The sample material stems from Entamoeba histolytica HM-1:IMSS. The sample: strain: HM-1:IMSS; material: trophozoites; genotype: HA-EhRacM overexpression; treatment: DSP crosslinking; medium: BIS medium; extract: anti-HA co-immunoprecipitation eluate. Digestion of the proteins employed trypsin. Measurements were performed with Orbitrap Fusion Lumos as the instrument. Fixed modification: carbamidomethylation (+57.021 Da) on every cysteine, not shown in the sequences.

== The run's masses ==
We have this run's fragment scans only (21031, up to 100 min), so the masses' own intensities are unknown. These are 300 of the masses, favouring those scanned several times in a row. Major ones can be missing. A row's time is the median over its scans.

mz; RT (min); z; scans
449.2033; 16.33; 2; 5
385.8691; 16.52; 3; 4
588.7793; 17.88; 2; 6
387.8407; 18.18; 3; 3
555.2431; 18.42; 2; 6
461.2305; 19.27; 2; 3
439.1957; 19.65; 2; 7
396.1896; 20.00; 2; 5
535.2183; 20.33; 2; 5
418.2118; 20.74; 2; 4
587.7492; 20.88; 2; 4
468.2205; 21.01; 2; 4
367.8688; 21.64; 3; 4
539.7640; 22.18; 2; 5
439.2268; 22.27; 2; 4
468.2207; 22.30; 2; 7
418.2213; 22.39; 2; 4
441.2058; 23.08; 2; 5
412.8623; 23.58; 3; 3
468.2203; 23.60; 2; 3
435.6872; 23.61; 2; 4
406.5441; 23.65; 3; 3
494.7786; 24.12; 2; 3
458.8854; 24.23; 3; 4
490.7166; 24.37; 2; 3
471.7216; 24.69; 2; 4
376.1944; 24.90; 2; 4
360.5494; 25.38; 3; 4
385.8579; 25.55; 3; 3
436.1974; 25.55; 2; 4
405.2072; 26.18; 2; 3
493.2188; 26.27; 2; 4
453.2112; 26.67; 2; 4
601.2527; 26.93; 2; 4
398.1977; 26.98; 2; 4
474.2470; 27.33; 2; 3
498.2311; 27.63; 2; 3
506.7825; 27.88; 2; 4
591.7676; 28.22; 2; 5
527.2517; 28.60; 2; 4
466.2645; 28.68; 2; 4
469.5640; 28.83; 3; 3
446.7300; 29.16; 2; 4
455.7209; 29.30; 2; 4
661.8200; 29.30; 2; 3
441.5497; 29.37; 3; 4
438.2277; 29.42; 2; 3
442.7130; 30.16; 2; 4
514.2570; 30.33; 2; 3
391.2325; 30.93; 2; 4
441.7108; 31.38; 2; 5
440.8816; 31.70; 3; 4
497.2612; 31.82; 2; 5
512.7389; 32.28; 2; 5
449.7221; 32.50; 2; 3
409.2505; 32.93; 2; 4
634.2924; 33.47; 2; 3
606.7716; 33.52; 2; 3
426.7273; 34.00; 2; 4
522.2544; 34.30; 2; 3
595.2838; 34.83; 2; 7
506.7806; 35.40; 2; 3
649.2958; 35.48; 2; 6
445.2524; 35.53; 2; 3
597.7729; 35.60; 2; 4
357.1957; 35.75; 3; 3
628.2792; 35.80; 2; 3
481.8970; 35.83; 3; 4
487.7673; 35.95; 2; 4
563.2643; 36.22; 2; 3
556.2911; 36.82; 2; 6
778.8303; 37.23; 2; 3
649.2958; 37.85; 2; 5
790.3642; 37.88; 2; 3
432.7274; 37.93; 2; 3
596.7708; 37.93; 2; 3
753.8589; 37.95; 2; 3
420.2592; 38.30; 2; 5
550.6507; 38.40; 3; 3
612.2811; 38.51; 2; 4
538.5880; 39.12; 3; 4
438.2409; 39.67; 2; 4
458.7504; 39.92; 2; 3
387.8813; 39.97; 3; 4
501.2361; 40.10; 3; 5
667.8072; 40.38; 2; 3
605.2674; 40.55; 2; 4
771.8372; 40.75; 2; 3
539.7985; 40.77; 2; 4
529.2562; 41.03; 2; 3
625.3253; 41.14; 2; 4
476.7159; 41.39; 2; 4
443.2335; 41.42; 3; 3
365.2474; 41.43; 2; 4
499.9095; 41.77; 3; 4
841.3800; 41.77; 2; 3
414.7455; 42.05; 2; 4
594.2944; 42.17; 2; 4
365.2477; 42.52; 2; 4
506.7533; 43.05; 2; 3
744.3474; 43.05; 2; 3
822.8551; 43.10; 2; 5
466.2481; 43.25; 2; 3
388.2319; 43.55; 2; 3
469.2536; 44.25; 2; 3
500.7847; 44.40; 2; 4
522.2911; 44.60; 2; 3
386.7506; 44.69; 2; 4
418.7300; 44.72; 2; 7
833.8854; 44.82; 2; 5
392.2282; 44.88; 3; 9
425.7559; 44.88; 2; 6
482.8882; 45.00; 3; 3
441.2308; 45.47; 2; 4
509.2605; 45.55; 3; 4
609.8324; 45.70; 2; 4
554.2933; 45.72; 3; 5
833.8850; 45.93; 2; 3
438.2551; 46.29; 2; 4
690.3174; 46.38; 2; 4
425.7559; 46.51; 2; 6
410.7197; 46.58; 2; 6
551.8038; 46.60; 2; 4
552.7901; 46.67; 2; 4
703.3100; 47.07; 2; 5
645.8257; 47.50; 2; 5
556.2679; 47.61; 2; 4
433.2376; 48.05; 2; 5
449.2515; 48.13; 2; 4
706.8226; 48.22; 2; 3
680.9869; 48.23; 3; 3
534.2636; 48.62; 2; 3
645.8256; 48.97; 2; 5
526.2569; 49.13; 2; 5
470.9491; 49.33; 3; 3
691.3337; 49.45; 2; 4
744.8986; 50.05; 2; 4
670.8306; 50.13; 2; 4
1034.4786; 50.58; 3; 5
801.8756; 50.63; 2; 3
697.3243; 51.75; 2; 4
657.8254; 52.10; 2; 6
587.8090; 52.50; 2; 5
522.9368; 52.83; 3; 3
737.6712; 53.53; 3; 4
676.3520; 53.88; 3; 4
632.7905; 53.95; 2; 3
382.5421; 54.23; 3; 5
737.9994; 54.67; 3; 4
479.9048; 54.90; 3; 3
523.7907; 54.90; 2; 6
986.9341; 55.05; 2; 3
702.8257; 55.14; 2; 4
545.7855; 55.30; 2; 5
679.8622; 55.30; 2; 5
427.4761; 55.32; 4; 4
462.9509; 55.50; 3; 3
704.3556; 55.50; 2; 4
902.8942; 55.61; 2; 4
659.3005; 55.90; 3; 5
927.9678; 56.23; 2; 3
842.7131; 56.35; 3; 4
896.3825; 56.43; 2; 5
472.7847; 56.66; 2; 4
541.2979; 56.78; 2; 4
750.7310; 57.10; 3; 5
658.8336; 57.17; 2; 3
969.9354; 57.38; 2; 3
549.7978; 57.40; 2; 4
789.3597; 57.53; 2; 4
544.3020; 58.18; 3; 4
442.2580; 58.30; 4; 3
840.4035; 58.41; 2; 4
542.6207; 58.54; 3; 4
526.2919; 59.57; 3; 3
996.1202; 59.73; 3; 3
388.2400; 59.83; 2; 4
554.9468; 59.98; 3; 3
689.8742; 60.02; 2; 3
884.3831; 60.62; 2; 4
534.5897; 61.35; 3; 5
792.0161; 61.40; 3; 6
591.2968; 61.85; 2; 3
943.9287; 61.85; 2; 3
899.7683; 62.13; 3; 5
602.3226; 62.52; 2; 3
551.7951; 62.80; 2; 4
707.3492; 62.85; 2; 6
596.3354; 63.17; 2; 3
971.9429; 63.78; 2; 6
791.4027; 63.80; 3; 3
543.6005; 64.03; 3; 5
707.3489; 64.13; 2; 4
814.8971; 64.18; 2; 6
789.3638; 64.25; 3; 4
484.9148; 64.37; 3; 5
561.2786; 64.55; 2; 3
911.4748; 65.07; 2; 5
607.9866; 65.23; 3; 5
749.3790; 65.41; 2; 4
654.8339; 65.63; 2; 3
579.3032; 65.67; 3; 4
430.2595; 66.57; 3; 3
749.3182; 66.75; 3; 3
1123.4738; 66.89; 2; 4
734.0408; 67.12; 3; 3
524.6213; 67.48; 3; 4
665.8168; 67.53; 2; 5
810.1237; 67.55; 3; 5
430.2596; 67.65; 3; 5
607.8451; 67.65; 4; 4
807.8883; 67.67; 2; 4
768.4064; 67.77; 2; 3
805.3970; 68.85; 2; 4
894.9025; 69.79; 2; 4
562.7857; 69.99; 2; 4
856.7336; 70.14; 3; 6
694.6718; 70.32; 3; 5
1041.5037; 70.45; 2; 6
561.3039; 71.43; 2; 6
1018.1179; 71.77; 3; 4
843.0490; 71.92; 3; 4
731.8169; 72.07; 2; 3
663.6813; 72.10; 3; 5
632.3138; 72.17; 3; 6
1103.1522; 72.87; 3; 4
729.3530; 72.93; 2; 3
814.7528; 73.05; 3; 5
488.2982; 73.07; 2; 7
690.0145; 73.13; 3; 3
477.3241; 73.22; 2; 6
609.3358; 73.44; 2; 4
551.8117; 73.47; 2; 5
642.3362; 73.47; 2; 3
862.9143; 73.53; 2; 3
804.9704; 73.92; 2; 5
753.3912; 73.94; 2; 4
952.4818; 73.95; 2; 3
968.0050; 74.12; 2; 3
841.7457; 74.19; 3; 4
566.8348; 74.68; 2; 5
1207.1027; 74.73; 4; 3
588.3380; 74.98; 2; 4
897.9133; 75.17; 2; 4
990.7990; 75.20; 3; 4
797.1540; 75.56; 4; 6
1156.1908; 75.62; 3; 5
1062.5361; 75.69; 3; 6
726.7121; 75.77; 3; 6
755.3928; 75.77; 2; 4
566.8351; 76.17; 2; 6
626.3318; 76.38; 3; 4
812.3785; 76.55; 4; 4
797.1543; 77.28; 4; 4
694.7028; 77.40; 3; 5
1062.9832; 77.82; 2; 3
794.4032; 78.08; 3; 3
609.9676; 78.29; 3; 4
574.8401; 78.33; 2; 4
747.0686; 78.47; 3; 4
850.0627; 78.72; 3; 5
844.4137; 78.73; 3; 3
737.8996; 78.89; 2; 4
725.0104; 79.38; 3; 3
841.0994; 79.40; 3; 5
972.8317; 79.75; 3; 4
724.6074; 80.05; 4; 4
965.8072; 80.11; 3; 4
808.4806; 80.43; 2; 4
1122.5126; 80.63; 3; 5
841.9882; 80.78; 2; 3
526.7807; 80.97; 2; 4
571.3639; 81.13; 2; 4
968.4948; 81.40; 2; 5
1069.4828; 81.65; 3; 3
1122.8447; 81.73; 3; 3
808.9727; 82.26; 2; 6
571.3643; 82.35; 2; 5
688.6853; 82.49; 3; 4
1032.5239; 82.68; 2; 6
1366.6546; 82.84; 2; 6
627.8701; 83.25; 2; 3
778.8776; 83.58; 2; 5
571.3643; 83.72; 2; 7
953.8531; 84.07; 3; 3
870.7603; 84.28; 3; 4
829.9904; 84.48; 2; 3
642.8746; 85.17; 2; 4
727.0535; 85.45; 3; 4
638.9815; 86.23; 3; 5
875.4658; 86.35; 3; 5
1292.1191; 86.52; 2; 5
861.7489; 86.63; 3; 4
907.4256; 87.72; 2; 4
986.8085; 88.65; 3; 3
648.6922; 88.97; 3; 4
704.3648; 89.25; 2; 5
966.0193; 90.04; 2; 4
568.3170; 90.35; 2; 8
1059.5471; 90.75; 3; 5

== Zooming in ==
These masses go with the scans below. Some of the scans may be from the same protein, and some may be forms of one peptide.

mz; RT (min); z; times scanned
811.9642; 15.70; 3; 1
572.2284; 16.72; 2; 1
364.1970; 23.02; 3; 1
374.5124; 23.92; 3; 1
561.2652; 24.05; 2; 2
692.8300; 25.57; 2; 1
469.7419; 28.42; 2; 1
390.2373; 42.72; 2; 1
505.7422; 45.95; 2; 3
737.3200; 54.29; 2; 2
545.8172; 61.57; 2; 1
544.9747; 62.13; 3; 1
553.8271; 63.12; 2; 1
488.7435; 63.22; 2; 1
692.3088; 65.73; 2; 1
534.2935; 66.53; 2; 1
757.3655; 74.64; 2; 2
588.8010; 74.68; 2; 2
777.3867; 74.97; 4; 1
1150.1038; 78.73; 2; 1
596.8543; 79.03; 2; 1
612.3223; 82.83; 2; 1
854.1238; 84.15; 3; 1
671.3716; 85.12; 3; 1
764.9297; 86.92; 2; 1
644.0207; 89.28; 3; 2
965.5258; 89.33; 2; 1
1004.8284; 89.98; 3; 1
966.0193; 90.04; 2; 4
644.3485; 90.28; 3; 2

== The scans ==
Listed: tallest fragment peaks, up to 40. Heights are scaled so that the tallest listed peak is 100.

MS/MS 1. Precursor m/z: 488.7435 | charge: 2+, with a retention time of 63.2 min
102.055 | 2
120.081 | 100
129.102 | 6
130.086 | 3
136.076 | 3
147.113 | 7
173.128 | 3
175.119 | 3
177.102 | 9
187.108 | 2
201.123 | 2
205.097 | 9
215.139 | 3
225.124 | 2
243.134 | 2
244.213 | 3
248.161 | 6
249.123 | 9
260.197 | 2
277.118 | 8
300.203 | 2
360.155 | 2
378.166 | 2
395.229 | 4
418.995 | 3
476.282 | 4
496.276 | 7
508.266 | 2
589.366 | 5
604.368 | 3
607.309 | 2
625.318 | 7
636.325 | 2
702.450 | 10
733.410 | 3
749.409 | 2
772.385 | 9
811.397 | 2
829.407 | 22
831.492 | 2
Labelled peaks: y1 +K at 147.113, y2 +T at 248.161, y3 +F at 395.229, y4 +T at 496.276, y5 +E at 625.318, y6 +F at 772.385, y7 +G at 829.407, b2 +FG at 205.097, y1-H2O at 129.102, y1-NH3 at 130.086, y5-H2O at 607.309, y7-H2O at 811.397, a2 at 177.102, TF internal at 249.123, FE internal at 277.118, FET-H2O internal at 360.155, FET internal at 378.166, immonium E at 102.055, immonium F at 120.081
Best match: FGFETFTK
Probability: 0.99
Lower-ranked matches: none
From: Alpha-1,3/1,6-mannosyltransferase ALG2 (EHI_001990, C4M5L3)

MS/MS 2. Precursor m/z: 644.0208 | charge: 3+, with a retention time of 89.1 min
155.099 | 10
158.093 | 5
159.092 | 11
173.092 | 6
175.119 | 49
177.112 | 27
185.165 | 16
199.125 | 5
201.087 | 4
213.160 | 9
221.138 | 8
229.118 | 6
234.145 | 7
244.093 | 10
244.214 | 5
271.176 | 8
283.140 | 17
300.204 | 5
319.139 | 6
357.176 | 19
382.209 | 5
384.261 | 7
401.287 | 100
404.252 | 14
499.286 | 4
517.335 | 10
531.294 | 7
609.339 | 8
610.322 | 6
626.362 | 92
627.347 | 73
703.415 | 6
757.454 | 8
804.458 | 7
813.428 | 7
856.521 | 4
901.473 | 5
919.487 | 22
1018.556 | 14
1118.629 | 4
Labelled peaks: y2 +SK at 234.145, y4 +GL at 404.252, y5 +L at 517.335, y6 +W at 703.415, y7 +T at 804.458, y8 +D at 919.487, y9 +V at 1018.556, b2 +VL at 213.160, b5 +NGF at 531.294, b8 +PGQ at 813.428, y8-H2O at 901.473, a2 at 185.165, PGQ internal at 283.140, NGF internal at 319.139, PGQV internal at 382.209, immonium W at 159.092
Best match: VLNGFPGQVVDTWLGLSK
Probability: 0.99
Lower-ranked matches: none
From: C2 domain containing protein (EHI_069320, C4LWM0)

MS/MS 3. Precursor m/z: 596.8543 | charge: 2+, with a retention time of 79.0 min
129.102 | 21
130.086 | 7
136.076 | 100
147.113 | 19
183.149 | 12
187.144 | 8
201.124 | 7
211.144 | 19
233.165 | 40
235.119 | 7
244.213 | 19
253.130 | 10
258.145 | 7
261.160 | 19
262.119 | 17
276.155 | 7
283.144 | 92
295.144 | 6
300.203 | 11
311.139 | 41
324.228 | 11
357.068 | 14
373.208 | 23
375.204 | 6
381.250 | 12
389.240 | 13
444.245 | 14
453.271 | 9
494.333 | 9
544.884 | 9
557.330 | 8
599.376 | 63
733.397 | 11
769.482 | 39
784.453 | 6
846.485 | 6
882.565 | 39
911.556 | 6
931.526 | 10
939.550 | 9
Labelled peaks: y1 +K at 147.113, y2 +E at 276.155, y3 +I at 389.240, y5 +PI at 599.376, y7 +GI at 769.482, y8 +I at 882.565, b2 +YF at 311.139, y1-H2O at 129.102, y1-NH3 at 130.086, y2-H2O at 258.145, a2 at 283.144, IP-CO internal at 183.149, IP internal at 211.144, IPI internal at 324.228, IGIP internal at 381.250, PIIE internal at 453.271, immonium Y at 136.076
Best match: YFIGIPIIEK
Probability: 0.99
Lower-ranked matches: none
From: TLDc domain-containing protein (EHI_137780, C4LZE1)
Further peaks fit a co-eluting peptide: FLFNIIAPEK (2+, m/z 596.34): b2 at 261.160, y3 at 373.208, y4 at 444.245, y5 at 557.330, y7 at 784.453, y8 at 931.526

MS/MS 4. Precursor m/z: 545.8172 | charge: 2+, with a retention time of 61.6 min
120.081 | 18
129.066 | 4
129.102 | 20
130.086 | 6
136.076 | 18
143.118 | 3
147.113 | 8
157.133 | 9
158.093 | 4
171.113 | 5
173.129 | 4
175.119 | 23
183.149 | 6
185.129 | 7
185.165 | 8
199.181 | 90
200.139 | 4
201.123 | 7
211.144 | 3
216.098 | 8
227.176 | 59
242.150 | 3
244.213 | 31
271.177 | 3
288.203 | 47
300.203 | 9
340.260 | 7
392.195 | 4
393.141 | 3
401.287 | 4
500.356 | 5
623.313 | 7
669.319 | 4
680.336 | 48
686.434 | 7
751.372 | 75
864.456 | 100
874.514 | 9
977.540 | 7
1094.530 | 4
Labelled peaks: y1 +R at 175.119, y2 +L at 288.203, y5 +GYD at 623.313, y6 +G at 680.336, y7 +A at 751.372, y8 +I at 864.456, y9 +I at 977.540, b2 +II at 227.176, b3 +I at 340.260, y1-NH3 at 158.093, y2-NH3 at 271.177, a2 at 199.181, AG internal at 129.066, IA-CO internal at 157.133, IA internal at 185.129, IAG internal at 242.150, GGYD internal at 393.141, immonium Y at 136.076
Best match: IIIAGGYDLR
Probability: 0.99
Lower-ranked matches: none
From: Alpha-1,3/1,6-mannosyltransferase ALG2 (EHI_001990, C4M5L3)

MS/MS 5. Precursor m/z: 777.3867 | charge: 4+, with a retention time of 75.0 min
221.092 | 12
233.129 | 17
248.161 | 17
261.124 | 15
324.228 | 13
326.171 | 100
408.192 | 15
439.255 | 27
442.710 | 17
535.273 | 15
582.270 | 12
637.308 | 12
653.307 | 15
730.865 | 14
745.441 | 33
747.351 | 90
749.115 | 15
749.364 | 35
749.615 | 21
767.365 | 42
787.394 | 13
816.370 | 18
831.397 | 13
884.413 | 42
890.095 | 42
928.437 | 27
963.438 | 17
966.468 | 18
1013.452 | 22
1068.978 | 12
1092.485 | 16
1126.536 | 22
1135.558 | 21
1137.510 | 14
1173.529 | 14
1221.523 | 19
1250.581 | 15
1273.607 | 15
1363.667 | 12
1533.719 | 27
Labelled peaks: y2 +TK at 248.161, y5 +SEA at 535.273, y7 +PD at 747.351, y8 +H at 884.413, y8²⁺ at 442.710, y9 +E at 1013.452, y10 +L at 1126.536, y11 +F at 1273.607, y11²⁺ at 637.308, y13 +PY at 1533.719, y13²⁺ at 767.365, y15²⁺ +GA at 831.397, y19²⁺ at 1068.978, y20²⁺ +H at 1137.510, y24³⁺ at 890.095, y25³⁺ +D at 928.437, y27⁴⁺ +PL at 749.115, b3 +IPL at 324.228, b4 +D at 439.255, PY-CO internal at 233.129, PY internal at 261.124, PLD internal at 326.171, PYF internal at 408.192, y27⁴⁺ M+1 at 749.364, y27⁴⁺ M+2 at 749.615
Best match: IPLDPIIAHSCDIGAPYFLEHPDSEATK
Probability: 0.90
Lower-ranked matches: none
From: Cytosolic Fe-S cluster assembly factor NUBP1 homolog (EHI_047750, C4M7W7)

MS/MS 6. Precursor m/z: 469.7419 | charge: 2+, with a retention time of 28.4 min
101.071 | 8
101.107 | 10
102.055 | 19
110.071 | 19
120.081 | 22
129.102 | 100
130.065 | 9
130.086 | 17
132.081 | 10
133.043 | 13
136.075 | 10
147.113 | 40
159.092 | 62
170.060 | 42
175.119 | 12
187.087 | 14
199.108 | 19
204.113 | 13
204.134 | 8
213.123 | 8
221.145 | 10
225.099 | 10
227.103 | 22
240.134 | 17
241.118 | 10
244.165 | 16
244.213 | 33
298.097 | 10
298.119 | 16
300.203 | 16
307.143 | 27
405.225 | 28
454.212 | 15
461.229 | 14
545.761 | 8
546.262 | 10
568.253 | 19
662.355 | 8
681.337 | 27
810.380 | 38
Labelled peaks: y1 +K at 147.113, y2 +C at 307.143, y3 +F at 454.212, y4 +N at 568.253, y5 +I at 681.337, y6 +E at 810.380, y1-H2O at 129.102, y1-NH3 at 130.086, b2-H2O at 240.134, b2-NH3 at 241.118, a1 at 101.107, precursor-NH3²⁺ at 461.229, immonium E at 102.055, immonium F at 120.081, immonium C(cam) at 133.043
Best match: KEINFCK
Probability: 0.99
Lower-ranked matches: none
From: Cytosolic Fe-S cluster assembly factor NUBP1 homolog (EHI_047750, C4M7W7)

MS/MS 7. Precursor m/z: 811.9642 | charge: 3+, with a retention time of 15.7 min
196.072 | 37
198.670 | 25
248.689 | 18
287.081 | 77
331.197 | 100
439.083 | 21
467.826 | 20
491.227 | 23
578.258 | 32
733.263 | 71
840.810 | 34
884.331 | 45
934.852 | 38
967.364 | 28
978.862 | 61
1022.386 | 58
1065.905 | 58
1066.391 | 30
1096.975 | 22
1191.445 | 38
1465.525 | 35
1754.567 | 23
Labelled peaks: y3 +PSK at 331.197, y4 +C at 491.227, y5 +S at 578.258, y8 +NCD at 967.364, y10 +SH at 1191.445, y13 +GGC at 1465.525, y13²⁺ at 733.263, y15²⁺ +SQ at 840.810, y16²⁺ +S at 884.331, y17²⁺ +T at 934.852, b3-H2O at 287.081
Best match: GSCSSSTSSQGGCSHNCDSCPSK
Probability: 0.90
Lower-ranked matches: none
From: Cytosolic Fe-S cluster assembly factor NUBP1 homolog (EHI_047750, C4M7W7)

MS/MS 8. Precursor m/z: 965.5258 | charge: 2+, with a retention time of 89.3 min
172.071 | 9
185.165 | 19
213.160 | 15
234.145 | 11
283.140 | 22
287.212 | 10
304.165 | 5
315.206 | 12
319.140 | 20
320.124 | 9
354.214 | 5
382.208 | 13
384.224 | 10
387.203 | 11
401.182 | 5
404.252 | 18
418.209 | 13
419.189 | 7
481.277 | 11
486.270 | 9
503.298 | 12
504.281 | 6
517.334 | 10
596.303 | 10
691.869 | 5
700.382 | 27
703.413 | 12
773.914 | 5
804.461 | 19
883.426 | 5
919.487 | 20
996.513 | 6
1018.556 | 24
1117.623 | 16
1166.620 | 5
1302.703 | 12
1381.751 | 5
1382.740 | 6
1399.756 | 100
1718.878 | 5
Same neutral mass as scan 2, in a different charge state and at about the same time. Shared peaks include that scan's b2, y2, y4, y5, y6, y7, y8 and y9.
Labelled peaks: y2 +SK at 234.145, y4 +GL at 404.252, y5 +L at 517.334, y6 +W at 703.413, y7 +T at 804.461, y8 +D at 919.487, y9 +V at 1018.556, y10 +V at 1117.623, y12 +GQ at 1302.703, y13 +P at 1399.756, y13²⁺ at 700.382, y14²⁺ +F at 773.914, b2 +VL at 213.160, b4 +NG at 384.224, y13-H2O at 1381.751, y13-NH3 at 1382.740, y13-NH3²⁺ at 691.869, a2 at 185.165, NG internal at 172.071, PGQ internal at 283.140, NGF internal at 319.140, PGQV internal at 382.208, PGQVV internal at 481.277, PGQVVD internal at 596.303
Best match: VLNGFPGQVVDTWLGLSK
Probability: 0.99
Lower-ranked matches: none
From: C2 domain containing protein (EHI_069320, C4LWM0)

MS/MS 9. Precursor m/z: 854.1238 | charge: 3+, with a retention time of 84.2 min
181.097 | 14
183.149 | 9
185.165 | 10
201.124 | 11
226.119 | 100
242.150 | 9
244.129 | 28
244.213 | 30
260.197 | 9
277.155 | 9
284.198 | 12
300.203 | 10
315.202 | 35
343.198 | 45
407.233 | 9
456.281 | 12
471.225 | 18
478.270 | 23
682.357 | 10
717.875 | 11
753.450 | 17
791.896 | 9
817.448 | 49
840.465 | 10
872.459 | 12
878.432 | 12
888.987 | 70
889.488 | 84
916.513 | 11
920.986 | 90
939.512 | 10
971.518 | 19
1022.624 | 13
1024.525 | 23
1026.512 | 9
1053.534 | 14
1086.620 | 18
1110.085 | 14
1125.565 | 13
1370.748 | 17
Labelled peaks: y2 +IK at 260.197, y3 +M(ox) at 407.233, y4 +A at 478.270, y8 at 916.513, y10 +GI at 1086.620, y12 +HF at 1370.748, y17²⁺ at 971.518, b3 +ATA at 244.129, b4 +V at 343.198, b5 +L at 456.281, b8 +YTP at 817.448, b16²⁺ at 872.459, b17²⁺ +P at 920.986, y7-CH4SO at 753.450, y10-CH4SO at 1022.624, y17-CH4SO²⁺ at 939.512, b3-H2O at 226.119, a4 at 315.202, LY internal at 277.155, AVL internal at 284.198, PPFE internal at 471.225
Best match: ATAVLYTPPFEHFGIVPLEAM(ox)IK
Probability: 0.99
Lower-ranked matches: none
From: Alpha-1,3/1,6-mannosyltransferase ALG2 (EHI_001990, C4M5L3)

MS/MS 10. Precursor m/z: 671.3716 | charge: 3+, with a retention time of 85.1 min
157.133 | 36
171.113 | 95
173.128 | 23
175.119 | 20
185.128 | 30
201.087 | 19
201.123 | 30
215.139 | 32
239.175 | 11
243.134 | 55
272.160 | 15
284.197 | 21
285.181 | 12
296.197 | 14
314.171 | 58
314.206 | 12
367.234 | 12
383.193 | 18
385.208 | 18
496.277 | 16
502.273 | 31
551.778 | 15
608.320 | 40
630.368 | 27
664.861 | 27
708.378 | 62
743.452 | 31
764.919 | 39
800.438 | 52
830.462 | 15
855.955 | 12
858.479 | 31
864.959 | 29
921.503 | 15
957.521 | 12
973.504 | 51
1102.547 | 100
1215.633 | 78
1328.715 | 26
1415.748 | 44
Labelled peaks: y1 +R at 175.119, y4 +NNV at 502.273, y5 +K at 630.368, y6 +L at 743.452, y7 +D at 858.479, y8 +D at 973.504, y9 +E at 1102.547, y9²⁺ at 551.778, y10 +L at 1215.633, y10²⁺ at 608.320, y11 +L at 1328.715, y11²⁺ at 664.861, y12 +S at 1415.748, y12²⁺ at 708.378, y13²⁺ +L at 764.919, y14²⁺ +A at 800.438, y15²⁺ +E at 864.959, y16²⁺ +L at 921.503, b2 +VA at 171.113, b3 +L at 284.197, y15-H2O²⁺ at 855.955, AL-CO internal at 157.133, LS-CO internal at 173.128, AL internal at 185.128, EA internal at 201.087, LS internal at 201.123, LE-CO internal at 215.139, LE internal at 243.134, ALS internal at 272.160, LSL-H2O internal at 296.197, ALE internal at 314.171, LSL internal at 314.206, ALEA internal at 385.208
Best match: VALEALSLLEDDLKNNVR
Probability: 0.99
Lower-ranked matches: none
From: Alpha-1,3/1,6-mannosyltransferase ALG2 (EHI_001990, C4M5L3)

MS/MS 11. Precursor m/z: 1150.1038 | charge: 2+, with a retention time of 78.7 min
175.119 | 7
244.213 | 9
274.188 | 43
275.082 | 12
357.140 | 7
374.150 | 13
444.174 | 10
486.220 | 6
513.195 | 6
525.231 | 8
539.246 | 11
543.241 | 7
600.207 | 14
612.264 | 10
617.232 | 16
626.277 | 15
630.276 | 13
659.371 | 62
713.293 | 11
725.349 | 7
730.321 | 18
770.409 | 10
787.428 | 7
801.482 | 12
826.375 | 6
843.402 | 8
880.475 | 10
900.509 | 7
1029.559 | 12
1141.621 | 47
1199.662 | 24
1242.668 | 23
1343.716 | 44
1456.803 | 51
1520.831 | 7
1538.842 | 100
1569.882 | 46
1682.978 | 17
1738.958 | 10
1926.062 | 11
Labelled peaks: y1 +R at 175.119, y2 +V at 274.188, y7 at 801.482, y10 +PQD at 1141.621, y11 +T at 1242.668, y12 +T at 1343.716, y13 +I at 1456.803, y14 +I at 1569.882, y15 +I at 1682.978, y18 +DGA at 1926.062, b2 +CN at 275.082, b3 +V at 374.150, b6 +DGA at 617.232, b7 +I at 730.321, b8 +I at 843.402, b6-NH3 at 600.207, b7-NH3 at 713.293, b8-NH3 at 826.375
Best match: CNVDGAIIITTPQDVSLIDVR
Probability: 0.99
Lower-ranked matches: none
From: Cytosolic Fe-S cluster assembly factor NUBP1 homolog (EHI_047750, C4M7W7)

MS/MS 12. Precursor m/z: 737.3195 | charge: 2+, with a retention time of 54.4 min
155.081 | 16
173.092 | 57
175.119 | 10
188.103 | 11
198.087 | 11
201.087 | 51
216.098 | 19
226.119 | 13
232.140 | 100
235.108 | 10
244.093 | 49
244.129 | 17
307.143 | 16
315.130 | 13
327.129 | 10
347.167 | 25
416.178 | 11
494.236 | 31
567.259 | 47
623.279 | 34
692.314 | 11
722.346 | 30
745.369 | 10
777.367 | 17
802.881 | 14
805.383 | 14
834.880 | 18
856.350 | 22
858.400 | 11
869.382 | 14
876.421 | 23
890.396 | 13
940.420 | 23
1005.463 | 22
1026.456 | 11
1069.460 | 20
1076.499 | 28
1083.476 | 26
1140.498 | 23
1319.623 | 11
Labelled peaks: y2 +CK at 307.143, y4 +PY at 567.259, y7 +SSD at 856.350, y9 +GL at 1026.456, y10 +G at 1083.476, b3 +GAD at 244.093, a3 at 216.098
Best match: GADFGGLSSDPYCK
Probability: 0.90
Lower-ranked matches: none
From: C2 domain containing protein (EHI_069320, C4LWM0)

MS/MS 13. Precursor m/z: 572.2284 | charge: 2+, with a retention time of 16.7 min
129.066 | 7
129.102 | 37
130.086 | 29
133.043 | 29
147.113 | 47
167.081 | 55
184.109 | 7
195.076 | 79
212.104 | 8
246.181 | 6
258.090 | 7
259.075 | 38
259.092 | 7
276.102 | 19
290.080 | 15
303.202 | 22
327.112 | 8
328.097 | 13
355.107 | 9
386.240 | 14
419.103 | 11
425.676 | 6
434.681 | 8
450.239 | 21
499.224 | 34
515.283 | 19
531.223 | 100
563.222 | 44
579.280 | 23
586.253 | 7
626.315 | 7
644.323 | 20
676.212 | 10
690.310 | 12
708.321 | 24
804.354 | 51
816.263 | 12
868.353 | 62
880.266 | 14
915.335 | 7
Labelled peaks: y1 +K at 147.113, y2 +V at 246.181, y3 +G at 303.202, y4 +M(ox) at 450.239, y5 +E at 579.280, y6 +E at 708.321, y7 +C at 868.353, y7²⁺ at 434.681, b2 +QM(ox) at 276.102, y1-H2O at 129.102, y1-NH3 at 130.086, y4-CH4SO at 386.240, y5-CH4SO at 515.283, y6-CH4SO at 644.323, y6-H2O at 690.310, y7-CH4SO at 804.354, y7-H2O²⁺ at 425.676, b2-CH4SO at 212.104, b2-H2O at 258.090, b2-NH3 at 259.075, b3-NH3 at 419.103, b5-H2O at 676.212, b7-H2O at 880.266, precursor-H2O²⁺ at 563.222, EE internal at 259.092, CE internal at 290.080, immonium C(cam) at 133.043
Best match: QM(ox)CEEM(ox)GVK
Probability: 0.99
Lower-ranked matches: none
From: Cytosolic Fe-S cluster assembly factor NUBP1 homolog (EHI_047750, C4M7W7)

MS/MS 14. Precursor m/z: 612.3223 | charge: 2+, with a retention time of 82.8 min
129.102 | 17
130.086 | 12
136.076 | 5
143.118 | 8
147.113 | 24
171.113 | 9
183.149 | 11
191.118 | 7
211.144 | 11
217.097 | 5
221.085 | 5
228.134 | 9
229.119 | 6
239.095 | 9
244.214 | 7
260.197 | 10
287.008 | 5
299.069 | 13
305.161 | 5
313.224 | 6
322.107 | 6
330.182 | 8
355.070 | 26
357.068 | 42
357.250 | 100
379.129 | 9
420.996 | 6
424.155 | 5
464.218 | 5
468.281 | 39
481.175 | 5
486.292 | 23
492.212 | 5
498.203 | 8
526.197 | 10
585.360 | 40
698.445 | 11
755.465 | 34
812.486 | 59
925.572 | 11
Labelled peaks: y1 +K at 147.113, y3 +IP at 357.250, y5 +DI at 585.360, y6 +L at 698.445, b4 at 526.197, y1-H2O at 129.102, y1-NH3 at 130.086, a4 at 498.203, immonium Y at 136.076
Best match: QM(ox)SYLDIIPK
Probability: 0.85
Lower-ranked matches: QM(ox)SYLDIPIK - 0.05
From: Uncharacterized protein (EHI_008690, C4M0N3)

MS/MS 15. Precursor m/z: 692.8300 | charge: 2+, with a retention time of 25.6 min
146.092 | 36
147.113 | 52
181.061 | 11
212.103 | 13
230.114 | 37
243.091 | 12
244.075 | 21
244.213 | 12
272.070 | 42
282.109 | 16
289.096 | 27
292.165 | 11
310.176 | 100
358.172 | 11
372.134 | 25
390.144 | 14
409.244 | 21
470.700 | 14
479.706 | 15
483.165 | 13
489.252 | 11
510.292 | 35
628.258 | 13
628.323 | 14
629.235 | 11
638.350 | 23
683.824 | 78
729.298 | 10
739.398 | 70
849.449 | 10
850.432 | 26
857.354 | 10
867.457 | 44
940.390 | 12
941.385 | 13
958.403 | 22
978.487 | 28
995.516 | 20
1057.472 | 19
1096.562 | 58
Labelled peaks: y1 +K at 147.113, y2 +Y at 310.176, y3 +V at 409.244, y4 +T at 510.292, y5 +Q at 638.350, y6 +T at 739.398, y7 +Q at 867.457, y8 +Q at 995.516, y9 +T at 1096.562, b2 +QC at 289.096, b3 +T at 390.144, y2-H2O at 292.165, y7-H2O at 849.449, y7-NH3 at 850.432, y8-NH3 at 978.487, y8-H2O²⁺ at 489.252, b2-NH3 at 272.070, b3-H2O at 372.134, b5-NH3 at 629.235, b6-H2O at 729.298, b7-H2O at 857.354, b8-H2O at 958.403, b9-H2O at 1057.472, precursor-H2O²⁺ at 683.824, TQ-H2O internal at 212.103, TQ internal at 230.114, TQQ internal at 358.172
Best match: QCTQQTQTVYK
Probability: 0.99
Lower-ranked matches: none
From: C2 domain containing protein (EHI_069320, C4LWM0)

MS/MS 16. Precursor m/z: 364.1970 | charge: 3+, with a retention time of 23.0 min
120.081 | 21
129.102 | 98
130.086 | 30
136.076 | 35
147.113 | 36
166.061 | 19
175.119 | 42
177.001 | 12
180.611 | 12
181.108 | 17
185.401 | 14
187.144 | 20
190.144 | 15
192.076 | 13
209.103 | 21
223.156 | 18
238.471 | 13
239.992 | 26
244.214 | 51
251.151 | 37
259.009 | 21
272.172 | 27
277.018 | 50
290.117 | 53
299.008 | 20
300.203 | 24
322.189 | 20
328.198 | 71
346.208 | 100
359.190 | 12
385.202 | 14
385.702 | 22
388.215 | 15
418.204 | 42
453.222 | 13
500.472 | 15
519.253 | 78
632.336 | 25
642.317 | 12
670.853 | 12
Labelled peaks: y1 +R at 175.119, y3 +NE at 418.204, y4 +T at 519.253, y5 +L at 632.336, y6²⁺ +H at 385.202, b2 +AH at 209.103, b3 +L at 322.189, b7-NH3²⁺ at 385.702, a2 at 181.108
Best match: AHLHLTNER
Probability: 0.99
Lower-ranked matches: none
From: Signal peptidase complex subunit 3 (EHI_121860, C4M5D2)

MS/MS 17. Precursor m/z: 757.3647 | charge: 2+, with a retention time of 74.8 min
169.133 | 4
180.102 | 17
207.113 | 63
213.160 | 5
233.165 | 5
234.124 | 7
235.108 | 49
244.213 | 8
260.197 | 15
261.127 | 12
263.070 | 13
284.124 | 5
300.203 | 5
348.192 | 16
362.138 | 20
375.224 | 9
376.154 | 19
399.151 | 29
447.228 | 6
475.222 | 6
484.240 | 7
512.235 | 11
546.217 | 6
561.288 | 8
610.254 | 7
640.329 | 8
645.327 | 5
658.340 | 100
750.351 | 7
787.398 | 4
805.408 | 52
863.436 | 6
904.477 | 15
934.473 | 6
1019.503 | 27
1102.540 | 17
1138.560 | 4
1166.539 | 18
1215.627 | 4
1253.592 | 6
Labelled peaks: y2 +IK at 260.197, y3 +D at 375.224, y5 +GE at 561.288, y6 +P at 658.340, y7 +F at 805.408, y8 +V at 904.477, y9 +D at 1019.503, y10 +M(ox) at 1166.539, b2 +SF at 235.108, b3 +I at 348.192, b5 +M(ox)D at 610.254, y6-H2O at 640.329, y7-H2O at 787.398, y10-CH4SO at 1102.540, y11-CH4SO at 1215.627, b6-CH4SO at 645.327, a2 at 207.113, IM(ox) internal at 261.127, M(ox)D internal at 263.070, PGE internal at 284.124, M(ox)DV internal at 362.138, IM(ox)D internal at 376.154, PGED internal at 399.151, IM(ox)DV internal at 475.222, PGEDI internal at 512.235
Best match: SFIM(ox)DVFPGEDIK
Probability: 0.99
Lower-ranked matches: none
From: C2 domain containing protein (EHI_069320, C4LWM0)

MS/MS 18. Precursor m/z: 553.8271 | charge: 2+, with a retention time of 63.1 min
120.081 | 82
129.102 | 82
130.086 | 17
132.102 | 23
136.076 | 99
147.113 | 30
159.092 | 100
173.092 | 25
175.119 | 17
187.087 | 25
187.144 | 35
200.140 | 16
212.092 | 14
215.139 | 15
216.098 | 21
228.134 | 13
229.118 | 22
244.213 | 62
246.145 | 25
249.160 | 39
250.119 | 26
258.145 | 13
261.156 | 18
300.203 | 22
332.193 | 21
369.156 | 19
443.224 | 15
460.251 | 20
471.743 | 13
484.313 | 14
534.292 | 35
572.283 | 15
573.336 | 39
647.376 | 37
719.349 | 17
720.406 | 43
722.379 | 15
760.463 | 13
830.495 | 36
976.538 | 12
Labelled peaks: y1 +L at 132.102, y2 +N at 246.145, y7 at 830.495, b4 at 534.292, b5 +I at 647.376, b6 +I at 760.463, y2-H2O at 228.134, y2-NH3 at 229.118, y8-NH3 at 976.538, a2 at 249.160, KEII internal at 484.313, immonium Y at 136.076
Best match: IYKEIITNL
Probability: 0.99
Lower-ranked matches: none
From: Cytosolic Fe-S cluster assembly factor NUBP1 homolog (EHI_047750, C4M7W7)

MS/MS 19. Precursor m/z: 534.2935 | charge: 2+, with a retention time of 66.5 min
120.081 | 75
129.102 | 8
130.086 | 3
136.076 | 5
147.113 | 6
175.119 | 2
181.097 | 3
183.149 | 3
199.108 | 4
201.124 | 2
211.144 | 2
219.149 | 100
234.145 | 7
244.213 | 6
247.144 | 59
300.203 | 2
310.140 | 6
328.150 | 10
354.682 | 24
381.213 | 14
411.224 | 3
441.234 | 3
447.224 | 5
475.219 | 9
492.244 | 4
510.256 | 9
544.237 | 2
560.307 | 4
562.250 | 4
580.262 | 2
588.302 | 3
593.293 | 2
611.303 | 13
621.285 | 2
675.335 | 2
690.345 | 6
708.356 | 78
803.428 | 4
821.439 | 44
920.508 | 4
Labelled peaks: y1 +K at 147.113, y2 +S at 234.145, y3 +F at 381.213, y4 +E at 510.256, y5 +T at 611.303, y6 +P at 708.356, y6²⁺ at 354.682, y7 +L at 821.439, y7²⁺ at 411.224, y8 +V at 920.508, b2 +FV at 247.144, y1-H2O at 129.102, y1-NH3 at 130.086, y4-H2O at 492.244, y5-H2O at 593.293, y6-H2O at 690.345, y7-H2O at 803.428, a2 at 219.149, PT-H2O internal at 181.097, LP-CO internal at 183.149, PT internal at 199.108, LP internal at 211.144, PTE-H2O internal at 310.140, PTE internal at 328.150, LPTE internal at 441.234, PTEF internal at 475.219, PTEFS internal at 562.250, immonium F at 120.081
Best match: FVLPTEFSK
Probability: 0.99
Lower-ranked matches: none
From: Signal peptidase complex subunit 3 (EHI_121860, C4M5D2)

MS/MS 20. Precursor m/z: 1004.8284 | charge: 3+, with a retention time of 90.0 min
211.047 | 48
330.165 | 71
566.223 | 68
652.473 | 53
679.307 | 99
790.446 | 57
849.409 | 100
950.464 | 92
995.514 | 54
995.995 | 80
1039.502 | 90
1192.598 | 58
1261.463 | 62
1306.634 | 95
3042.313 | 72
Labelled peaks: y5 at 566.223, y6 +L at 679.307, y8 +GL at 849.409, y9 +T at 950.464, y11 +EL at 1192.598, y12 +N at 1306.634, b11 at 1039.502, ETV internal at 330.165
Best match: GVPVIACNNGGPLETVQNELTGLLCDGSK
Probability: 0.90
Lower-ranked matches: none
From: Alpha-1,3/1,6-mannosyltransferase ALG2 (EHI_001990, C4M5L3)

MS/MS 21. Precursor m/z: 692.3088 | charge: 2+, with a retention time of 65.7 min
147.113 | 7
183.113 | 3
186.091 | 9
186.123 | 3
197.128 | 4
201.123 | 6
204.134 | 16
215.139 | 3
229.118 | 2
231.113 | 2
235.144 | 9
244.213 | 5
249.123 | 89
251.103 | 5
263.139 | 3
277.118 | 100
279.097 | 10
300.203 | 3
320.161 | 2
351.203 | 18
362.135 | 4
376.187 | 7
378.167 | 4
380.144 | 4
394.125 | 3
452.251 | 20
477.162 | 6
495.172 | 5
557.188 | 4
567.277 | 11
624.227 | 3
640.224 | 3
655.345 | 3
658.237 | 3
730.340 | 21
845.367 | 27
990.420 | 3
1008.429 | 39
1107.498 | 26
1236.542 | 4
Labelled peaks: y1 +K at 147.113, y2 +G at 204.134, y3 +F at 351.203, y4 +T at 452.251, y5 +D at 567.277, y6 +Y at 730.340, y7 +D at 845.367, y8 +Y at 1008.429, y9 +V at 1107.498, y10 +E at 1236.542, b2 +FE at 277.118, b3 +V at 376.187, y2-H2O at 186.123, y8-H2O at 990.420, a2 at 249.123, EV-CO internal at 201.123, EV internal at 229.118, VY-CO internal at 235.144, YD-CO internal at 251.103, VY internal at 263.139, YD internal at 279.097, YDT-H2O internal at 362.135, VYD internal at 378.167, YDT internal at 380.144, DYD internal at 394.125, DYDT internal at 495.172, YDYD internal at 557.188
Best match: FEVYDYDTFGK
Probability: 0.99
Lower-ranked matches: none
From: C2 domain containing protein (EHI_069320, C4LWM0)

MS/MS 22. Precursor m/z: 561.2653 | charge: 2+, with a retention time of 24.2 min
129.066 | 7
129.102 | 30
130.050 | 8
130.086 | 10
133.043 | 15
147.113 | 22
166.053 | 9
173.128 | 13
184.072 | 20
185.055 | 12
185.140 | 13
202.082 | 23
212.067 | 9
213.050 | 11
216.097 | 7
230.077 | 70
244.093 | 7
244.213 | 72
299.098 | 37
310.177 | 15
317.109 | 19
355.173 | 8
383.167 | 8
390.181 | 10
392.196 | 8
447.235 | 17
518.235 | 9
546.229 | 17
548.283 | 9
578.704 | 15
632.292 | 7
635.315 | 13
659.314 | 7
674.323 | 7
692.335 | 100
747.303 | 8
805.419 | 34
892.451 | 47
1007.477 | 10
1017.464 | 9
Labelled peaks: y1 +K at 147.113, y2 +Y at 310.177, y3 +H at 447.235, y4 +T at 548.283, y5 +S at 635.315, y6 +G at 692.335, y7 +L at 805.419, y8 +S at 892.451, y9 +D at 1007.477, b2 +ND at 230.077, b3 +S at 317.109, y1-H2O at 129.102, y1-NH3 at 130.086, y6-H2O at 674.323, b2-H2O at 212.067, b2-NH3 at 213.050, b3-H2O at 299.098, a2 at 202.082, GSTH internal at 383.167
Best match: NDSLGSTHYK
Probability: 0.99
Lower-ranked matches: none
From: C2 domain containing protein (EHI_069320, C4LWM0)

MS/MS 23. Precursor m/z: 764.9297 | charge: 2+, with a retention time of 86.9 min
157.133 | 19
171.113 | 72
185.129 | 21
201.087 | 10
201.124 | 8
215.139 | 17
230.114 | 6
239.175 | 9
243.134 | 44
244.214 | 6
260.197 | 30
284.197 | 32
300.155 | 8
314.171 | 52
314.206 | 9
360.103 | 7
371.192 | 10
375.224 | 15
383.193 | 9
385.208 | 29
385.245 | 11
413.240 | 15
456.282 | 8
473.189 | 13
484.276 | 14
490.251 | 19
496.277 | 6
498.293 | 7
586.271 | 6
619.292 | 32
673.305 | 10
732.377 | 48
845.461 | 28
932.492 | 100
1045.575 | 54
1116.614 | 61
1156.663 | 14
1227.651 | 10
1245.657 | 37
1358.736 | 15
Compared with scan 10, the neutral mass is about 483.25 Da lighter. Recurring here: scan 10's b2 and b3. Moved by the same mass: that scan's y6 to 260.197 (y2 here), y7 to 375.224 (y3 here), y8 to 490.251 (y4 here), y9 to 619.292 (y5 here), y10 to 732.377 (y6 here).
Labelled peaks: y2 +LK at 260.197, y3 +D at 375.224, y4 +D at 490.251, y5 +E at 619.292, y6 +L at 732.377, y7 +L at 845.461, y8 +S at 932.492, y9 +L at 1045.575, y10 +A at 1116.614, y11 +E at 1245.657, y12 +L at 1358.736, b2 +VA at 171.113, b3 +L at 284.197, b4 +E at 413.240, b5 +A at 484.276, y11-H2O at 1227.651, a4 at 385.245, a5 at 456.282, AL-CO internal at 157.133, AL internal at 185.129, EA internal at 201.087, LS internal at 201.124, LE-CO internal at 215.139, LE internal at 243.134, ALE internal at 314.171, LSL internal at 314.206, EDD internal at 360.103, ALEA internal at 385.208, LEDD internal at 473.189
Best match: VALEALSLLEDDLK
Probability: 0.99
Lower-ranked matches: none
From: Alpha-1,3/1,6-mannosyltransferase ALG2 (EHI_001990, C4M5L3)

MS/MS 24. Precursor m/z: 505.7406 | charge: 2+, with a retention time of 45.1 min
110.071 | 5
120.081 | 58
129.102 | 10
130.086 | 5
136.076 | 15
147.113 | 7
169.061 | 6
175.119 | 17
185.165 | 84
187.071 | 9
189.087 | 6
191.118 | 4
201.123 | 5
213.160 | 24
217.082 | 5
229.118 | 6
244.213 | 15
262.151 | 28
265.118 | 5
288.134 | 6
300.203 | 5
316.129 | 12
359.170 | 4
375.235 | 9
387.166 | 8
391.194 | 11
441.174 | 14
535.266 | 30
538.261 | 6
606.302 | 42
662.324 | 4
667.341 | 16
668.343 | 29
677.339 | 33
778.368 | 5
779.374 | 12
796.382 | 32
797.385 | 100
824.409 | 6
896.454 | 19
Labelled peaks: y1 +R at 175.119, y2 +S at 262.151, y3 +I at 375.235, y4 +C at 535.266, y5 +A at 606.302, y6 +A at 677.339, y7 +F at 824.409, b2 +EG at 187.071, b2-H2O at 169.061, b3-H2O at 316.129, b4-H2O at 387.166, immonium F at 120.081
Best match: EGFAACISR
Probability: 0.99
Lower-ranked matches: none
From: Alpha-1,3/1,6-mannosyltransferase ALG2 (EHI_001990, C4M5L3)

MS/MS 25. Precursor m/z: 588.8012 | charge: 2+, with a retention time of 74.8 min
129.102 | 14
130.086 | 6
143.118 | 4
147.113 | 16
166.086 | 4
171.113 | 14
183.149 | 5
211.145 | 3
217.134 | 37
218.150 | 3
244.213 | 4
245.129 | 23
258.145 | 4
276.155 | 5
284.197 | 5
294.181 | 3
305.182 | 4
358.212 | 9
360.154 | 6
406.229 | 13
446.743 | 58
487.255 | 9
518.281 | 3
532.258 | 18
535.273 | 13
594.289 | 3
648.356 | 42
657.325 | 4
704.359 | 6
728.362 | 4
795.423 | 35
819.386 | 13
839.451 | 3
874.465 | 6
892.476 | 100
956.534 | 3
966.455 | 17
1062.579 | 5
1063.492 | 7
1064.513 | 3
Labelled peaks: y1 +K at 147.113, y2 +E at 276.155, y4 +LE at 518.281, y5 +W at 704.359, y6 +D at 819.386, y7 +F at 966.455, y8²⁺ +P at 532.258, b2 +IP at 211.145, b3 +F at 358.212, y1-H2O at 129.102, y1-NH3 at 130.086, y2-H2O at 258.145, a2 at 183.149, PFD internal at 360.154
Best match: IPFDWLEEK
Probability: 0.99
Lower-ranked matches: none
From: Alpha-1,3/1,6-mannosyltransferase ALG2 (EHI_001990, C4M5L3)
Further peaks fit a co-eluting peptide: LGIPFLETSAK (2+, m/z 588.34): b2 at 171.113, y2 at 218.150, b3 at 284.197, y3 at 305.182, y4 at 406.229, y5 at 535.273, y6 at 648.356, y7 at 795.423, y8 at 892.476, y10 at 1062.579

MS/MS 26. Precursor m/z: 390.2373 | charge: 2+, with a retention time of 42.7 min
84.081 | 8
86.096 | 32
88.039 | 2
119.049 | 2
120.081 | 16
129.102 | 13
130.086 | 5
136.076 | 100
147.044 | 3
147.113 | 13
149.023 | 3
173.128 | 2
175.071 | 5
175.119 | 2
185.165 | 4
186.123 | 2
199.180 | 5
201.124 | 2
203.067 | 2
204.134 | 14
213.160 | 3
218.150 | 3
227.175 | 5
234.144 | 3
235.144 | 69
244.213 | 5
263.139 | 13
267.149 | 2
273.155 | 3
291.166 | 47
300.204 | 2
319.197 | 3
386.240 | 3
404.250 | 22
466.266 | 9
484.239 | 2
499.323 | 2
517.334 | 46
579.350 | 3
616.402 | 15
Labelled peaks: y1 +K at 147.113, y2 +G at 204.134, y3 +S at 291.166, y4 +L at 404.250, y5 +I at 517.334, y6 +V at 616.402, b2 +YV at 263.139, y1-H2O at 129.102, y1-NH3 at 130.086, y2-H2O at 186.123, y3-H2O at 273.155, y4-H2O at 386.240, y5-H2O at 499.323, a2 at 235.144, LS-CO internal at 173.128, VI-CO internal at 185.165, IL-CO internal at 199.180, LS internal at 201.124, VI internal at 213.160, IL internal at 227.175, immonium K-NH3 at 84.081, immonium L/I at 86.096, immonium Y at 136.076
Best match: YVILSGK
Probability: 0.99
Lower-ranked matches: none
From: Cytosolic Fe-S cluster assembly factor NUBP1 homolog (EHI_047750, C4M7W7)

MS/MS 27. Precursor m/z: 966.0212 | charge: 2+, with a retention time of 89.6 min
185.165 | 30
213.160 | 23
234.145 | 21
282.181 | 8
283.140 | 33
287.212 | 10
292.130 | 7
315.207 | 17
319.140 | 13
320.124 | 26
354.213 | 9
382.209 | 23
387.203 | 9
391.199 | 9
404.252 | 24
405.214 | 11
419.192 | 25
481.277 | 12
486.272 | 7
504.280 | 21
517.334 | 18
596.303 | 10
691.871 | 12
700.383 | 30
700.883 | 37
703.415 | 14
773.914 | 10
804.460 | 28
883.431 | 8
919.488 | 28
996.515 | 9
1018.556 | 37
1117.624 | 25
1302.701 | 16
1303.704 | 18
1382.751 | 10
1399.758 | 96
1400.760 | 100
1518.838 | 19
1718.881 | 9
Compared with scan 2, this peptide measures about 0.99 Da heavier. Shared peaks include scan 2's b2, y2, y4, y5, y6, y7, y8 and y9.
Labelled peaks: y2 +SK at 234.145, y4 +GL at 404.252, y5 +L at 517.334, y6 +W at 703.415, y7 +T at 804.460, y8 +D at 919.488, y9 +V at 1018.556, y10 +V at 1117.624, y12 +GQ at 1302.701, y13 +P at 1399.758, y13²⁺ at 700.383, y14²⁺ +F at 773.914, y16 +N(deam)G at 1718.881, b2 +VL at 213.160, y13-NH3²⁺ at 691.871, a2 at 185.165, PGQ internal at 283.140, N(deam)GF internal at 320.124, PGQV internal at 382.209, PGQVV internal at 481.277, PGQVVD internal at 596.303, y13²⁺ M+1 at 700.883, y12 M+1 at 1303.704, y13 M+1 at 1400.760
Best match: VLN(deam)GFPGQVVDTWLGLSK
Probability: 0.98
Lower-ranked matches: none
From: C2 domain containing protein (EHI_069320, C4LWM0)

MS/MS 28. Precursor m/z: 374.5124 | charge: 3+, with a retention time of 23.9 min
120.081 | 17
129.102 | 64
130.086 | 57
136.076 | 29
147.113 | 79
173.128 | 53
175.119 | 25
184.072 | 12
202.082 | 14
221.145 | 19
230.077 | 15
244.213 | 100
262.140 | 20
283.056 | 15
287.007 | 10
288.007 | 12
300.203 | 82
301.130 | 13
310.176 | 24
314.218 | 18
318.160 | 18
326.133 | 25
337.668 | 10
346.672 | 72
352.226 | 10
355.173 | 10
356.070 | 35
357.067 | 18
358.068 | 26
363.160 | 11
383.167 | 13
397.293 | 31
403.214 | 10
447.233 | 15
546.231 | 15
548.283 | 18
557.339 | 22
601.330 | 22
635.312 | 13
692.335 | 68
The same neutral mass as scan 22, at another charge and at about the same time. The peaks in common include scan 22's b2, y1, y2, y3, y4, y5 and y6.
Labelled peaks: y1 +K at 147.113, y2 +Y at 310.176, y3 +H at 447.233, y4 +T at 548.283, y5 +S at 635.312, y5²⁺ at 318.160, y6 +G at 692.335, y6²⁺ at 346.672, y7²⁺ +L at 403.214, b2 +ND at 230.077, y1-H2O at 129.102, y1-NH3 at 130.086, y6-H2O²⁺ at 337.668, a2 at 202.082, GSTH internal at 383.167, immonium Y at 136.076
Best match: NDSLGSTHYK
Probability: 0.99
Lower-ranked matches: none
From: C2 domain containing protein (EHI_069320, C4LWM0)

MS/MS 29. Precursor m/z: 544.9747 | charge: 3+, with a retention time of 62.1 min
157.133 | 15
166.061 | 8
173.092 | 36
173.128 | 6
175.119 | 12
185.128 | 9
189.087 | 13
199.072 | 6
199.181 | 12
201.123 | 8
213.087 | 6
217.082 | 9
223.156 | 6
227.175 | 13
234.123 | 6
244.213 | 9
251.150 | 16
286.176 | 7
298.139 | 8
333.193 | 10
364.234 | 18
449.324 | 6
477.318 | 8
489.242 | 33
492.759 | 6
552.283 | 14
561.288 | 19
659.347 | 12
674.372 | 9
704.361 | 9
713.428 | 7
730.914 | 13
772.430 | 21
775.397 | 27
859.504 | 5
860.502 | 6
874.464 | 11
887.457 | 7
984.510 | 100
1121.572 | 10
Labelled peaks: y1 +R at 175.119, y5 at 489.242, y7 +GI at 659.347, y8 +L at 772.430, y9 +D at 887.457, y10 +P at 984.510, y10²⁺ at 492.759, y11 +H at 1121.572, y11²⁺ at 561.288, y13²⁺ +II at 674.372, y14²⁺ +I at 730.914, b2 +TA at 173.092, b3 +I at 286.176, y11-H2O²⁺ at 552.283, AI-CO internal at 157.133, AI internal at 185.128, II-CO internal at 199.181, PD internal at 213.087, IH-CO internal at 223.156, II internal at 227.175, IH internal at 251.150, IIH internal at 364.234, IIIH internal at 477.318
Best match: TAIIIHPDLGIGGAER
Probability: 0.99
Lower-ranked matches: none
From: Alpha-1,3/1,6-mannosyltransferase ALG2 (EHI_001990, C4M5L3)

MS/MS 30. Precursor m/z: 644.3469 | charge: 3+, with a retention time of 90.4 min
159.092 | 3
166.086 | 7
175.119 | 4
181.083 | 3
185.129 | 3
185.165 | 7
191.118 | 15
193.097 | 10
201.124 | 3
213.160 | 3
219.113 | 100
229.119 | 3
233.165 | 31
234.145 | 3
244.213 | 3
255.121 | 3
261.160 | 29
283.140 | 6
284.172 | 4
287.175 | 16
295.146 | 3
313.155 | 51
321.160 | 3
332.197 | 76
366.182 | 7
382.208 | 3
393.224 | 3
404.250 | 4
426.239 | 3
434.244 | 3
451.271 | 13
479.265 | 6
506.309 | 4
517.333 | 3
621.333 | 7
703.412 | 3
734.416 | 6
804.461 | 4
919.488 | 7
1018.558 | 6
Same neutral mass as scan 27, at another charge. Recurring here: that scan's b2, y2, y4, y5, y6, y7, y8 and y9.
Labelled peaks: y2 +SK at 234.145, y4 +GL at 404.250, y5 +L at 517.333, y6 +W at 703.412, y7 +T at 804.461, y8 +D at 919.488, y9 +V at 1018.558, b2 +VL at 213.160, a2 at 185.165, immonium W at 159.092
Best match: VLN(deam)GFPGQVVDTWLGLSK
Probability: 0.80
Lower-ranked matches: none
From: C2 domain containing protein (EHI_069320, C4LWM0), if the peptide is right

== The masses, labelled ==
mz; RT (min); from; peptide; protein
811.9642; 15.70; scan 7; GSCSSSTSSQGGCSHNCDSCPSK; Cytosolic Fe-S cluster assembly factor NUBP1 homolog (C4M7W7)
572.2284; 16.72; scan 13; QM(ox)CEEM(ox)GVK; Cytosolic Fe-S cluster assembly factor NUBP1 homolog (C4M7W7)
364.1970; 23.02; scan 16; AHLHLTNER; Signal peptidase complex subunit 3 (C4M5D2)
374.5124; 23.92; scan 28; NDSLGSTHYK; C2 domain containing protein (C4LWM0)
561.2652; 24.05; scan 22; NDSLGSTHYK; C2 domain containing protein (C4LWM0)
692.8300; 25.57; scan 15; QCTQQTQTVYK; C2 domain containing protein (C4LWM0)
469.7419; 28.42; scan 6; KEINFCK; Cytosolic Fe-S cluster assembly factor NUBP1 homolog (C4M7W7)
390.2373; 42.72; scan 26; YVILSGK; Cytosolic Fe-S cluster assembly factor NUBP1 homolog (C4M7W7)
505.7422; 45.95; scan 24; EGFAACISR; Alpha-1,3/1,6-mannosyltransferase ALG2 (C4M5L3)
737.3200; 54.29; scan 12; GADFGGLSSDPYCK; C2 domain containing protein (C4LWM0)
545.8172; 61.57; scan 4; IIIAGGYDLR; Alpha-1,3/1,6-mannosyltransferase ALG2 (C4M5L3)
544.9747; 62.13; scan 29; TAIIIHPDLGIGGAER; Alpha-1,3/1,6-mannosyltransferase ALG2 (C4M5L3)
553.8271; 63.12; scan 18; IYKEIITNL; Cytosolic Fe-S cluster assembly factor NUBP1 homolog (C4M7W7)
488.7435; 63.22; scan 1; FGFETFTK; Alpha-1,3/1,6-mannosyltransferase ALG2 (C4M5L3)
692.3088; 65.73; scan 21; FEVYDYDTFGK; C2 domain containing protein (C4LWM0)
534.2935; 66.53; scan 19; FVLPTEFSK; Signal peptidase complex subunit 3 (C4M5D2)
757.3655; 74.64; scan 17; SFIM(ox)DVFPGEDIK; C2 domain containing protein (C4LWM0)
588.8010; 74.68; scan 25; IPFDWLEEK; Alpha-1,3/1,6-mannosyltransferase ALG2 (C4M5L3)
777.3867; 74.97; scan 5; IPLDPIIAHSCDIGAPYFLEHPDSEATK; Cytosolic Fe-S cluster assembly factor NUBP1 homolog (C4M7W7)
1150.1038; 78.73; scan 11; CNVDGAIIITTPQDVSLIDVR; Cytosolic Fe-S cluster assembly factor NUBP1 homolog (C4M7W7)
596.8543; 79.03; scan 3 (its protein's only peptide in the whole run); YFIGIPIIEK; TLDc domain-containing protein (C4LZE1) (rests on one peptide)
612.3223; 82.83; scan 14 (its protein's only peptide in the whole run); QM(ox)SYLDIIPK; Uncharacterized protein (C4M0N3) (rests on one peptide)
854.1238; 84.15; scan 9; ATAVLYTPPFEHFGIVPLEAM(ox)IK; Alpha-1,3/1,6-mannosyltransferase ALG2 (C4M5L3)
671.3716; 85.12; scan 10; VALEALSLLEDDLKNNVR; Alpha-1,3/1,6-mannosyltransferase ALG2 (C4M5L3)
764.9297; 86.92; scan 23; VALEALSLLEDDLK; Alpha-1,3/1,6-mannosyltransferase ALG2 (C4M5L3)
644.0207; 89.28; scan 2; VLNGFPGQVVDTWLGLSK; C2 domain containing protein (C4LWM0)
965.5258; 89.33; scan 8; VLNGFPGQVVDTWLGLSK; C2 domain containing protein (C4LWM0)
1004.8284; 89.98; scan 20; GVPVIACNNGGPLETVQNELTGLLCDGSK; Alpha-1,3/1,6-mannosyltransferase ALG2 (C4M5L3)
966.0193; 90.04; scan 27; VLN(deam)GFPGQVVDTWLGLSK; C2 domain containing protein (C4LWM0)
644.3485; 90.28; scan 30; VLN(deam)GFPGQVVDTWLGLSK (uncertain); C2 domain containing protein (C4LWM0), if the peptide is right

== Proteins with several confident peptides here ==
- Scans 1, 4, 9, 10, 20, 23, 24, 25 and 29: 9 peptides of Alpha-1,3/1,6-mannosyltransferase ALG2 (EHI_001990, C4M5L3). These scans cover residues 7-22, 143-151, 226-253, 295-355 and 378-385 of its 397 residues.
- Scans 2, 8, 12, 15, 17, 21, 22, 27 and 28: 6 peptides of C2 domain containing protein (EHI_069320, C4LWM0). These scans cover residues 15-28, 33-43 and 52-103 of its 188 residues. Scan 30 may belong here too.
- Scans 5, 6, 7, 11, 13, 18 and 26: 7 peptides of Cytosolic Fe-S cluster assembly factor NUBP1 homolog (EHI_047750, C4M7W7). These scans cover residues 36-58, 86-92, 216-243, 280-288, 293-320 and 325-333 of its 333 residues.
- Scans 16 and 19: 2 peptides of Signal peptidase complex subunit 3 (EHI_121860, C4M5D2). These scans cover residues 110-118 and 160-168 of its 168 residues.